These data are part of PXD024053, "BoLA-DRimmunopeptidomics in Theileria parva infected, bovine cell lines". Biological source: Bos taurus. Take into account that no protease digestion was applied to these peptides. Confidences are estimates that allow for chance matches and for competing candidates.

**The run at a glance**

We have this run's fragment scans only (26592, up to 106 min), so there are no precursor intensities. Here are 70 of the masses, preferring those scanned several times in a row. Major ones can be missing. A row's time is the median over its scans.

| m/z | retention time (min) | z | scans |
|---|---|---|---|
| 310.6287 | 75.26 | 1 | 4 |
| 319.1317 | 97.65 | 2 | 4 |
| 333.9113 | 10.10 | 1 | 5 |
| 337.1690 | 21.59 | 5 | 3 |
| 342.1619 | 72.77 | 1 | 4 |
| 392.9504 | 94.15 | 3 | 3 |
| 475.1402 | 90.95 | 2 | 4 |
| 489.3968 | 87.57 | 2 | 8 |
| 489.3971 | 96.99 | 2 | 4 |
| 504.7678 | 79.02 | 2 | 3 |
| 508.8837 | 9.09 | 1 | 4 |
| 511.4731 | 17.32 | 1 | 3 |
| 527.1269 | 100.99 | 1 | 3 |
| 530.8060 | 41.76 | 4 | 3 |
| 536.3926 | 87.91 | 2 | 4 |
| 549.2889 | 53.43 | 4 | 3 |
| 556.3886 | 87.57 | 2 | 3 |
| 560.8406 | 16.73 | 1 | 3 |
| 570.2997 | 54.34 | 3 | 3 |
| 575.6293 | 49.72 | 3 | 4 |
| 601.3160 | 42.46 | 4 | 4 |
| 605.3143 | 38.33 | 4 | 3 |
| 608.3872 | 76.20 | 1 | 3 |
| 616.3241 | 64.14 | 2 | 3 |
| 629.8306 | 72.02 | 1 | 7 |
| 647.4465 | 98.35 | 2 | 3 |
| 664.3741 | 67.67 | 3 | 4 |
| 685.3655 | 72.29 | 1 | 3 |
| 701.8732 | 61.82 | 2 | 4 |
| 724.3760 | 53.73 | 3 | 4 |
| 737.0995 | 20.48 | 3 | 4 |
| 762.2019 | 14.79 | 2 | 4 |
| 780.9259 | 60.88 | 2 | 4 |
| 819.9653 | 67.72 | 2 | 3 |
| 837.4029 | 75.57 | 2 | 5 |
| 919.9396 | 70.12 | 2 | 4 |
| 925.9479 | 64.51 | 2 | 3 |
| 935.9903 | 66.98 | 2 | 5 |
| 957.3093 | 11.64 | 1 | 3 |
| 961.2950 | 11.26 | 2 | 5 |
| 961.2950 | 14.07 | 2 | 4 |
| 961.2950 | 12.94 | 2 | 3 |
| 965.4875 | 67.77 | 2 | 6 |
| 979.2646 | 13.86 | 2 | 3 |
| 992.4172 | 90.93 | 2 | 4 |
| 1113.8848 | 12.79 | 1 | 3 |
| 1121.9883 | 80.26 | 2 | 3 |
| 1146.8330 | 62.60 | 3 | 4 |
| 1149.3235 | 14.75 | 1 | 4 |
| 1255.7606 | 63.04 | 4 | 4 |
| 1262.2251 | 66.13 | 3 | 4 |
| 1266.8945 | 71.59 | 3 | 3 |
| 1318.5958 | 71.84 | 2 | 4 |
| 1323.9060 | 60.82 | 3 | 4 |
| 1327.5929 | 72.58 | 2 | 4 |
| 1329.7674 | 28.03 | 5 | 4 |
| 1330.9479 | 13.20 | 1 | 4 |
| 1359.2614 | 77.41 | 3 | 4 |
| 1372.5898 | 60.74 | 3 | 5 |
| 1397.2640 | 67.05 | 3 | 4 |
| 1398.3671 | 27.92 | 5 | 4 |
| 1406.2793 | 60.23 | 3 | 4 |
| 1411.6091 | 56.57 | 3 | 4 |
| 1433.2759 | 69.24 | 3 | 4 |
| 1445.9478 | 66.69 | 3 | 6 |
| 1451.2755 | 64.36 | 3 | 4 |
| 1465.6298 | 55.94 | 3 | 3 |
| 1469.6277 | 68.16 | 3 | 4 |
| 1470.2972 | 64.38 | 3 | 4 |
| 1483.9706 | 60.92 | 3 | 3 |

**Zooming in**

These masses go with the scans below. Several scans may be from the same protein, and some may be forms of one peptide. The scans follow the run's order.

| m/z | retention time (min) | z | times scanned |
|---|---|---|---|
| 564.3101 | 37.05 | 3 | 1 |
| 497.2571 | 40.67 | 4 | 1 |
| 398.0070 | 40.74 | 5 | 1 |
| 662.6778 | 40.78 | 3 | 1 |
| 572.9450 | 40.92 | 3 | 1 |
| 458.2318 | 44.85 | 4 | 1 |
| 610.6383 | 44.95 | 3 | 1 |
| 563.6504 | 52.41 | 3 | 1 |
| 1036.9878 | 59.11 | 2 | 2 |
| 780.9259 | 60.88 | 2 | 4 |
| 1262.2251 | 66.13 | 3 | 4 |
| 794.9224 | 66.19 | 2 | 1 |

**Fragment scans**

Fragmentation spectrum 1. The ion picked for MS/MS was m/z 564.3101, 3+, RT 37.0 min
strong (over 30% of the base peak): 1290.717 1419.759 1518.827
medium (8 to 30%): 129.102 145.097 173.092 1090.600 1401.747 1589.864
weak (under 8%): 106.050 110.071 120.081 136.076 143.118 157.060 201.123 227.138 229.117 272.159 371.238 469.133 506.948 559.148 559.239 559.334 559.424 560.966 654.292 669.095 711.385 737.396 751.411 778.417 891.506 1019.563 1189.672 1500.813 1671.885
Rank 1: TAVETVAQISKRKME
Confidence: 99%
Alternatives: n/a
From: MHC class I antigen (A0A7S6NJ38)
Fragment assignments: {"778.417": "y6", "891.506": "y7 +I", "1019.563": "y8 +Q", "1090.600": "y9 +A", "1189.672": "y10 +V", "1290.717": "y11 +T", "1419.759": "y12 +E", "1518.827": "y13 +V", "506.948": "y13(3+)", "1589.864": "y14 +A", "173.092": "b2 +TA", "272.159": "b3 +V", "1401.747": "y12-H2O", "1500.813": "y13-H2O", "751.411": "y13-NH3(2+)", "145.097": "a2", "201.123": "internal TV", "229.117": "internal VE"}

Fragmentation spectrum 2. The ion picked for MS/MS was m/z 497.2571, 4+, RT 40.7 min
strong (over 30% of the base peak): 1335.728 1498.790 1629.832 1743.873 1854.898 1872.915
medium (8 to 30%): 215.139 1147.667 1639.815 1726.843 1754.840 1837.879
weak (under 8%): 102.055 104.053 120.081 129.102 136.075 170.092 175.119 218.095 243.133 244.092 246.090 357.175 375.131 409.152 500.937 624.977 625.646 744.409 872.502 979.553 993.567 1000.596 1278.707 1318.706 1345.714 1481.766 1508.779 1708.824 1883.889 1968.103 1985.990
Rank 1: LENMYGMFKKVNARER
Confidence: 99%
Alternatives: n/a
From: 26S proteasome non-ATPase regulatory subunit 7 (PSMD7, Q3ZBD0)
Fragment assignments: {"175.119": "y1 +R", "744.409": "y6", "872.502": "y7 +K", "1000.596": "y8 +K", "1147.667": "y9 +F", "1278.707": "y10 +M", "1335.728": "y11 +G", "1498.790": "y12 +Y", "1629.832": "y13 +M", "1743.873": "y14 +N", "1872.915": "y15 +E", "624.977": "y15(3+)", "243.133": "b2 +LE", "357.175": "b3 +N", "1318.706": "y11-NH3", "1481.766": "y12-NH3", "1726.843": "y14-NH3", "1854.898": "y15-H2O", "215.139": "a2", "1985.990": "prec", "218.095": "internal NM-CO", "244.092": "internal EN", "246.090": "internal NM", "375.131": "internal ENM", "409.152": "internal NMY", "102.055": "imm(E)", "104.053": "imm(M)", "120.081": "imm(F)", "136.075": "imm(Y)"}

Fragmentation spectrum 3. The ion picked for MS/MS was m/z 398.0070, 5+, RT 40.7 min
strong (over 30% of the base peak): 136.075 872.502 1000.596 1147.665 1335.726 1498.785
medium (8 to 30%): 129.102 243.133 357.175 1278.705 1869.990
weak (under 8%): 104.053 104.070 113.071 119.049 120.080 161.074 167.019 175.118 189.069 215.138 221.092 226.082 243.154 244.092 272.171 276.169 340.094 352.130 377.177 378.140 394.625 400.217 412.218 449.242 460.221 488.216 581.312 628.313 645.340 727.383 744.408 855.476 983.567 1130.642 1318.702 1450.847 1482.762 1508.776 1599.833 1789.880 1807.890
The same neutral mass as scan 2, in a different charge state and at about the same time. Recurring here: that scan's y1, y6, y7, y8, y9, y10, y11 and y12.
Rank 1: LENMYGMFKKVNARER
Confidence: 99%
Alternatives: n/a
From: 26S proteasome non-ATPase regulatory subunit 7 (PSMD7, Q3ZBD0)
Fragment assignments: {"175.118": "y1 +R", "645.340": "y5", "744.408": "y6 +V", "872.502": "y7 +K", "1000.596": "y8 +K", "1147.665": "y9 +F", "1278.705": "y10 +M", "1335.726": "y11 +G", "1498.785": "y12 +Y", "243.133": "b2 +LE", "357.175": "b3 +N", "488.216": "b4 +M", "628.313": "y5-NH3", "727.383": "y6-NH3", "855.476": "y7-NH3", "983.567": "y8-NH3", "1130.642": "y9-NH3", "1318.702": "y11-NH3", "215.138": "a2", "460.221": "a4", "161.074": "internal GM-CO", "189.069": "internal GM", "221.092": "internal YG", "226.082": "internal EN-H2O", "244.092": "internal EN", "276.169": "internal FK", "352.130": "internal MYG", "104.053": "imm(M)", "120.080": "imm(F)", "136.075": "imm(Y)"}

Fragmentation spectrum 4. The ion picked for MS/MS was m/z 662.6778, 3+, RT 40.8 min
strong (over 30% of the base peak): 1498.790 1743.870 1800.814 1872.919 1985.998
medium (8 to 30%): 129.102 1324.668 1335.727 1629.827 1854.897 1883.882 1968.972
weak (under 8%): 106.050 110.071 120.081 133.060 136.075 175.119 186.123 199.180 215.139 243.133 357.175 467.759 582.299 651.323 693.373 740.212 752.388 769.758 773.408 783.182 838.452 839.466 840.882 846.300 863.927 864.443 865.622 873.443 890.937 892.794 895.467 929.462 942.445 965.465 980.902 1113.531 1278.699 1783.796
The same neutral mass as scan 2, at another charge and at about the same time. The peaks in common include scan 2's b3, y1, y10, y11, y12, y13, y14 and y15.
Rank 1: LENMYGMFKKVNARER
Confidence: 90%
Alternatives: n/a
From: 26S proteasome non-ATPase regulatory subunit 7 (PSMD7, Q3ZBD0)
Fragment assignments: {"175.119": "y1 +R", "1278.699": "y10", "1335.727": "y11 +G", "1498.790": "y12 +Y", "1629.827": "y13 +M", "1743.870": "y14 +N", "1872.919": "y15 +E", "243.133": "b2 +LE", "357.175": "b3 +N", "863.927": "y14-NH3(2+)", "1854.897": "y15-H2O", "215.139": "a2", "1985.998": "prec", "120.081": "imm(F)", "136.075": "imm(Y)"}

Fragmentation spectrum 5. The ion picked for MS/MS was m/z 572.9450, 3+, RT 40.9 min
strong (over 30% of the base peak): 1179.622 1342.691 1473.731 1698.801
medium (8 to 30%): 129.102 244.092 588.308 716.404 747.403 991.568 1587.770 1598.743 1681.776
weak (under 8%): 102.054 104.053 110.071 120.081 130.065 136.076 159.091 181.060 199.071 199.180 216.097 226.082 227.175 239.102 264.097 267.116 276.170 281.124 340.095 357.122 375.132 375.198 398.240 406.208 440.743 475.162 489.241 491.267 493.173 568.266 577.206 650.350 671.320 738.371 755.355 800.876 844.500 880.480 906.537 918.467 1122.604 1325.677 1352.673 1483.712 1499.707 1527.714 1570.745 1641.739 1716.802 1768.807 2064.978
Rank 1: ENMYGMFKKVNARE
Confidence: 99%
Alternatives: n/a
From: 26S proteasome non-ATPase regulatory subunit 7 (PSMD7, Q3ZBD0)
Fragment assignments: {"375.198": "y3 +ARE", "489.241": "y4 +N", "588.308": "y5 +V", "716.404": "y6 +K", "844.500": "y7 +K", "991.568": "y8 +F", "1122.604": "y9 +M", "1179.622": "y10 +G", "1342.691": "y11 +Y", "1473.731": "y12 +M", "1587.770": "y13 +N", "244.092": "b2 +EN", "375.132": "b3 +M", "1570.745": "y13-NH3", "226.082": "b2-H2O", "357.122": "b3-H2O", "577.206": "b5-H2O", "102.054": "a1", "216.097": "a2", "276.170": "internal FK", "104.053": "imm(M)", "120.081": "imm(F)", "136.076": "imm(Y)"}

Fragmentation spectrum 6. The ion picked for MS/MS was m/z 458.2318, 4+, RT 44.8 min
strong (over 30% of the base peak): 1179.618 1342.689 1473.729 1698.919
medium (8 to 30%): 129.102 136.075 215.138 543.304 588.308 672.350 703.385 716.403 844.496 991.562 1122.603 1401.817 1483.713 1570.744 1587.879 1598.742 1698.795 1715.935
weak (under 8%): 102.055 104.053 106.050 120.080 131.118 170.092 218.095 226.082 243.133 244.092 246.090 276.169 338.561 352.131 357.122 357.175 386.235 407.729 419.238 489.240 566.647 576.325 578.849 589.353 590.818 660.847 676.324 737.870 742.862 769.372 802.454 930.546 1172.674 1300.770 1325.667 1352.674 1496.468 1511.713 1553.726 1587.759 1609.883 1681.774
Against scan 5, the neutral mass is about 113.08 Da heavier. The peaks in common include that scan's y6, y7, y8, y9, y10, y11, y12 and y13. Moved by the same mass: scan 5's b2 to 357.175 (b3 here).
Rank 1: LENMYGMFKKVNARE
Confidence: 99%
Alternatives: n/a
From: 26S proteasome non-ATPase regulatory subunit 7 (PSMD7, Q3ZBD0)
Fragment assignments: {"489.240": "y4", "588.308": "y5 +V", "716.403": "y6 +K", "844.496": "y7 +K", "991.562": "y8 +F", "1122.603": "y9 +M", "1179.618": "y10 +G", "1342.689": "y11 +Y", "1473.729": "y12 +M", "1587.759": "y13 +N", "243.133": "b2 +LE", "357.175": "b3 +N", "1325.667": "y11-NH3", "1570.744": "y13-NH3", "1698.795": "y14-H2O", "215.138": "a2", "218.095": "internal NM-CO", "226.082": "internal EN-H2O", "244.092": "internal EN", "246.090": "internal NM", "276.169": "internal FK", "352.131": "internal MYG", "102.055": "imm(E)", "104.053": "imm(M)", "120.080": "imm(F)", "136.075": "imm(Y)"}

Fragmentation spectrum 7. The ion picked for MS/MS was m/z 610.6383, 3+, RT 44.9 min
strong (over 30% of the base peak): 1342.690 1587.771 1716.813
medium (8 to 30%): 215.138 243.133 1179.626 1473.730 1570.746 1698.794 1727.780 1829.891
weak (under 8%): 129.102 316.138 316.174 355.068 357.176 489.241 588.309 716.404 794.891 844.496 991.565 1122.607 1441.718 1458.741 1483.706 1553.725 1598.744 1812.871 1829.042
The same neutral mass as scan 6, in a different charge state and at about the same time. Recurring here: scan 6's y6, y7, y8, y9, y10, y11, y12 and y13.
Rank 1: LENMYGMFKKVNARE
Confidence: 99%
Alternatives: n/a
From: 26S proteasome non-ATPase regulatory subunit 7 (PSMD7, Q3ZBD0)
Fragment assignments: {"489.241": "y4", "588.309": "y5 +V", "716.404": "y6 +K", "844.496": "y7 +K", "991.565": "y8 +F", "1122.607": "y9 +M", "1179.626": "y10 +G", "1342.690": "y11 +Y", "1473.730": "y12 +M", "1587.771": "y13 +N", "1716.813": "y14 +E", "243.133": "b2 +LE", "357.176": "b3 +N", "1570.746": "y13-NH3", "1698.794": "y14-H2O", "215.138": "a2", "1829.891": "prec"}

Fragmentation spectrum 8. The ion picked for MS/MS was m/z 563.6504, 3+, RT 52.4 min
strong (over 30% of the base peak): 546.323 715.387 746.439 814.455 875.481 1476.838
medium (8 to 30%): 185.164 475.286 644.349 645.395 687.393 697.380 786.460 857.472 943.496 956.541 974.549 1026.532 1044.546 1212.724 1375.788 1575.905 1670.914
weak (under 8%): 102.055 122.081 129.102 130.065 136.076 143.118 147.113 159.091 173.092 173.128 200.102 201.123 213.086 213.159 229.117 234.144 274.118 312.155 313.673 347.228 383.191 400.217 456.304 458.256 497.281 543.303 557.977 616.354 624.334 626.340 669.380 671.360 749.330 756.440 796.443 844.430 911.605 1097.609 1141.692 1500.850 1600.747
Rank 1: LRSWTAVETVAQISK
Confidence: 99%
Alternatives: n/a
From: MHC class I antigen (A0A7S6NJ38)
Fragment assignments: {"147.113": "y1 +K", "234.144": "y2 +S", "347.228": "y3 +I", "475.286": "y4 +Q", "546.323": "y5 +A", "645.395": "y6 +V", "746.439": "y7 +T", "875.481": "y8 +E", "974.549": "y9 +V", "543.303": "b4", "644.349": "b5 +T", "715.387": "b6 +A", "814.455": "b7 +V", "943.496": "b8 +E", "1044.546": "b9 +T", "129.102": "y1-H2O", "458.256": "y4-NH3", "857.472": "y8-H2O", "956.541": "y9-H2O", "626.340": "b5-H2O", "313.673": "b5-H2O(2+)", "697.380": "b6-H2O", "796.443": "b7-H2O", "1026.532": "b9-H2O", "616.354": "a5", "687.393": "a6", "786.460": "a7", "557.977": "prec-NH3(3+)", "173.092": "internal TA", "173.128": "internal TV-CO", "200.102": "internal AQ", "201.123": "internal TV", "229.117": "internal VE", "274.118": "internal SW", "400.217": "internal TVAQ", "102.055": "imm(E)", "159.091": "imm(W)"}

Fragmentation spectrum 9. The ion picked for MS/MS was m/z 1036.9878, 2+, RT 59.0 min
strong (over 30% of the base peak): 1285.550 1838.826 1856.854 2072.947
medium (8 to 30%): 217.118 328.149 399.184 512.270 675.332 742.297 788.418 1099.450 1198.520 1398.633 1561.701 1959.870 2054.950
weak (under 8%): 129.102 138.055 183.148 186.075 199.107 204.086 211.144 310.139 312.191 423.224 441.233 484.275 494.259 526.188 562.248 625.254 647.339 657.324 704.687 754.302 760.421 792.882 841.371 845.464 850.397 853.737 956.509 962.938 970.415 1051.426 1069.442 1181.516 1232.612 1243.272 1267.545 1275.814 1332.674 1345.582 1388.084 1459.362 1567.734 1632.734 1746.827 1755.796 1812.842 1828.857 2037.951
Rank 1: LPTEAYISVEEVHDDGTPT
Confidence: 99%
Alternatives: n/a
From: 26S proteasome non-ATPase regulatory subunit 7 (PSMD7, Q3ZBD0)
Fragment assignments: {"217.118": "y2 +PT", "742.297": "y7", "841.371": "y8 +V", "970.415": "y9 +E", "1099.450": "y10 +E", "1198.520": "y11 +V", "1285.550": "y12 +S", "1398.633": "y13 +I", "1561.701": "y14 +Y", "1632.734": "y15 +A", "1959.870": "y18 +PTE", "211.144": "b2 +LP", "312.191": "b3 +T", "441.233": "b4 +E", "512.270": "b5 +A", "675.332": "b6 +Y", "788.418": "b7 +I", "1232.612": "b11", "1755.796": "b16", "1856.854": "b17 +T", "199.107": "y2-H2O", "1267.545": "y12-H2O", "423.224": "b4-H2O", "494.259": "b5-H2O", "657.324": "b6-H2O", "956.509": "b9-H2O", "1838.826": "b17-H2O", "183.148": "a2", "484.275": "a5", "647.339": "a6", "760.421": "a7", "1828.857": "a17", "2072.947": "prec", "310.139": "internal PTE-H2O", "328.149": "internal PTE", "399.184": "internal PTEA", "562.248": "internal PTEAY"}

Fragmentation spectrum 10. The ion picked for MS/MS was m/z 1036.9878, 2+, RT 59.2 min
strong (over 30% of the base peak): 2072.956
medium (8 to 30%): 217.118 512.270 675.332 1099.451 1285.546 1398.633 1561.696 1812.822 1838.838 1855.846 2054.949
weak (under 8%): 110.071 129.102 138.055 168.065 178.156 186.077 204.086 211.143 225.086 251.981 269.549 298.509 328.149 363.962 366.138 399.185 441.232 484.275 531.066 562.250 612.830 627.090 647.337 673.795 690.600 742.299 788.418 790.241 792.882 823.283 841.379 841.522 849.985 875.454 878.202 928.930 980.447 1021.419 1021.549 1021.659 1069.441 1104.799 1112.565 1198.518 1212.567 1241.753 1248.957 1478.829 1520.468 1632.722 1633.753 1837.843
Same precursor as scan 9 and at about the same time. The peaks in common include scan 9's y2, y7, y10, y11, y12, y13, y14 and y15.
Rank 1: LPTEAYISVEEVHDDGTPT
Confidence: 99%
Alternatives: n/a
From: 26S proteasome non-ATPase regulatory subunit 7 (PSMD7, Q3ZBD0)
Fragment assignments: {"217.118": "y2 +PT", "742.299": "y7", "1099.451": "y10 +EEV", "1198.518": "y11 +V", "1285.546": "y12 +S", "1398.633": "y13 +I", "1561.696": "y14 +Y", "1632.722": "y15 +A", "980.447": "y18(2+) +PTE", "211.143": "b2 +LP", "441.232": "b4 +TE", "512.270": "b5 +A", "675.332": "b6 +Y", "788.418": "b7 +I", "875.454": "b8 +S", "928.930": "b17(2+)", "1838.838": "b17-H2O", "484.275": "a5", "647.337": "a6", "2072.956": "prec", "328.149": "internal PTE", "399.185": "internal PTEA", "562.250": "internal PTEAY", "110.071": "imm(H)"}

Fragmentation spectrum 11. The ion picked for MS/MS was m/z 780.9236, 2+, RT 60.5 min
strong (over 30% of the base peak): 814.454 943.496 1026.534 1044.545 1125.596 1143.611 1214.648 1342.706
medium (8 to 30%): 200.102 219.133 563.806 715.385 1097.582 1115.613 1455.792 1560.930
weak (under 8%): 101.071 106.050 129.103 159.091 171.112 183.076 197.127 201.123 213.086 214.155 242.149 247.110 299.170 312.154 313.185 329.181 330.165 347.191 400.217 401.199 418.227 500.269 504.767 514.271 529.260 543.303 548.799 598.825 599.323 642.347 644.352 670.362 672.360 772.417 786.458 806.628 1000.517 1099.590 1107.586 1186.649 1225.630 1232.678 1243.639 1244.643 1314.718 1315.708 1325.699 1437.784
Against scan 8, this peptide measures about 128.10 Da lighter. Recurring here: scan 8's b4, b5, b6, b7, b8 and b9. Shifted by that mass: that scan's y2 to 106.050 (y1 here), y3 to 219.133 (y2 here), y4 to 347.191 (y3 here), y5 to 418.227 (y4 here).
Rank 1: LRSWTAVETVAQIS
Confidence: 99%
Alternatives: n/a
From: MHC class I antigen (A0A7S6NJ38)
Fragment assignments: {"106.050": "y1 +S", "219.133": "y2 +I", "347.191": "y3 +Q", "418.227": "y4 +A", "543.303": "b4", "644.352": "b5 +T", "715.385": "b6 +A", "814.454": "b7 +V", "943.496": "b8 +E", "1044.545": "b9 +T", "1143.611": "b10 +V", "1214.648": "b11 +A", "1342.706": "b12 +Q", "1455.792": "b13 +I", "201.123": "y2-H2O", "329.181": "y3-H2O", "330.165": "y3-NH3", "400.217": "y4-H2O", "401.199": "y4-NH3", "500.269": "y5-NH3", "1026.534": "b9-H2O", "1125.596": "b10-H2O", "598.825": "b11-H2O(2+)", "1437.784": "b13-H2O", "786.458": "a7", "1115.613": "a10", "1186.649": "a11", "1314.718": "a12", "171.112": "internal AV", "200.102": "internal AQ", "214.155": "internal QI-CO", "242.149": "internal QI", "299.170": "internal VAQ", "313.185": "internal AQI", "101.071": "imm(Q)", "159.091": "imm(W)"}

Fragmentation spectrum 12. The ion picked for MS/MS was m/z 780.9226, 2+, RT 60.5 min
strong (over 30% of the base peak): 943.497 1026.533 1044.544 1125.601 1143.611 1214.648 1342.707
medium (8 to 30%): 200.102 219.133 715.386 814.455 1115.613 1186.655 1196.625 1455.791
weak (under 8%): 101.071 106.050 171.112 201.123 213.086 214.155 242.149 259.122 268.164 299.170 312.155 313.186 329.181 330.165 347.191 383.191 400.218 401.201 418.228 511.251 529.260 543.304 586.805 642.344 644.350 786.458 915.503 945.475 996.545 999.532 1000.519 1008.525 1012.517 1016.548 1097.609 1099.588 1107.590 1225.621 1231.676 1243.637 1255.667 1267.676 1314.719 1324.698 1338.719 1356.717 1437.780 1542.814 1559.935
Same precursor as scan 11 and at about the same time. Shared peaks include that scan's b10, b11, b12, b13, y1, y2, y3 and y4.
Rank 1: LRSWTAVETVAQIS
Confidence: 99%
Alternatives: n/a
From: MHC class I antigen (A0A7S6NJ38)
Fragment assignments: {"106.050": "y1 +S", "219.133": "y2 +I", "347.191": "y3 +Q", "418.228": "y4 +A", "543.304": "b4", "644.350": "b5 +T", "715.386": "b6 +A", "814.455": "b7 +V", "943.497": "b8 +E", "1044.544": "b9 +T", "1143.611": "b10 +V", "1214.648": "b11 +A", "1342.707": "b12 +Q", "1455.791": "b13 +I", "201.123": "y2-H2O", "329.181": "y3-H2O", "330.165": "y3-NH3", "400.218": "y4-H2O", "401.201": "y4-NH3", "1000.519": "y10-H2O", "1026.533": "b9-H2O", "1125.601": "b10-H2O", "1324.698": "b12-H2O", "1437.780": "b13-H2O", "786.458": "a7", "915.503": "a8", "1016.548": "a9", "1115.613": "a10", "1186.655": "a11", "1314.719": "a12", "171.112": "internal AV", "200.102": "internal AQ", "214.155": "internal QI-CO", "242.149": "internal QI", "299.170": "internal VAQ", "313.186": "internal AQI", "101.071": "imm(Q)"}

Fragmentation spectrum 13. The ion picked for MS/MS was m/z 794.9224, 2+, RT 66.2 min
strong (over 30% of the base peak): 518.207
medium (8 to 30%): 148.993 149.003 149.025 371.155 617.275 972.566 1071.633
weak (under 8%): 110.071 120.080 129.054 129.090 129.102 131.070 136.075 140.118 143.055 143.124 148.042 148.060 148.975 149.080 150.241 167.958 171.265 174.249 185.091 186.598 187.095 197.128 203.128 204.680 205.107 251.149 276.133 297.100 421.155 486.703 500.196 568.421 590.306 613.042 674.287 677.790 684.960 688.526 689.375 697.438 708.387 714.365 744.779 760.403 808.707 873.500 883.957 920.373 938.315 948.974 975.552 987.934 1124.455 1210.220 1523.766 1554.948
Rank 1: FQKWVALVVPSGEE
Confidence: 99%
Alternatives: n/a
From: MHC class I antigen (A0A7S6NJ38)
Fragment assignments: {"148.060": "y1 +E", "421.155": "y4 +SGE", "518.207": "y5 +P", "617.275": "y6 +V", "276.133": "b2 +FQ", "590.306": "b4 +KW", "689.375": "b5 +V", "873.500": "b7 +AL", "972.566": "b8 +V", "1071.633": "b9 +V", "500.196": "y5-H2O", "185.091": "internal PS", "197.128": "internal VP", "371.155": "internal PSGE", "120.080": "imm(F)"}

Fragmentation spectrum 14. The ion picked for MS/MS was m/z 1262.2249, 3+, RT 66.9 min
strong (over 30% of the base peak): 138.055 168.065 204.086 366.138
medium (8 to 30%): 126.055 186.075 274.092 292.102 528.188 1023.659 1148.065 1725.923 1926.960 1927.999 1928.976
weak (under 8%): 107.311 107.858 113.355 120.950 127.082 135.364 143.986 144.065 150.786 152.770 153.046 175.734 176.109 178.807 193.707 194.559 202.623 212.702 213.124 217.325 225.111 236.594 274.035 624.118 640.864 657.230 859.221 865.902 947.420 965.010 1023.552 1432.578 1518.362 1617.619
Rank 1: no reliable match

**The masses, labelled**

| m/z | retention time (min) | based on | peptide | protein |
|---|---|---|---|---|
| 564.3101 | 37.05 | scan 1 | TAVETVAQISKRKME | MHC class I antigen (A0A7S6NJ38) |
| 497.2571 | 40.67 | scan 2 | LENMYGMFKKVNARER | PSMD7 |
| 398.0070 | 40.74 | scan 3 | LENMYGMFKKVNARER | PSMD7 |
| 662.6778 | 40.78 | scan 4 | LENMYGMFKKVNARER | PSMD7 |
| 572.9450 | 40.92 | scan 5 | ENMYGMFKKVNARE | PSMD7 |
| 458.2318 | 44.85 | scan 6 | LENMYGMFKKVNARE | PSMD7 |
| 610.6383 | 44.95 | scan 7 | LENMYGMFKKVNARE | PSMD7 |
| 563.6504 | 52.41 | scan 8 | LRSWTAVETVAQISK | MHC class I antigen (A0A7S6NJ38) |
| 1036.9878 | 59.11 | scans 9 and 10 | LPTEAYISVEEVHDDGTPT | PSMD7 |
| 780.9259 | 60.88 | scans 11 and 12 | LRSWTAVETVAQIS | MHC class I antigen (A0A7S6NJ38) |
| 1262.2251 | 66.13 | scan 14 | unknown | - |
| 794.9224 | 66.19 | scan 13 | FQKWVALVVPSGEE | MHC class I antigen (A0A7S6NJ38) |

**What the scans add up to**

- Scans 1, 8, 11, 12 and 13: 4 peptides of MHC class I antigen (A0A7S6NJ38). These scans cover residues 151-169 and 262-275 of its 359 residues.
- Scans 2, 3, 4, 5, 6, 7, 9 and 10: 4 peptides of 26S proteasome non-ATPase regulatory subunit 7 (PSMD7, Q3ZBD0). These scans cover residues 75-90 and 133-151 of its 322 residues.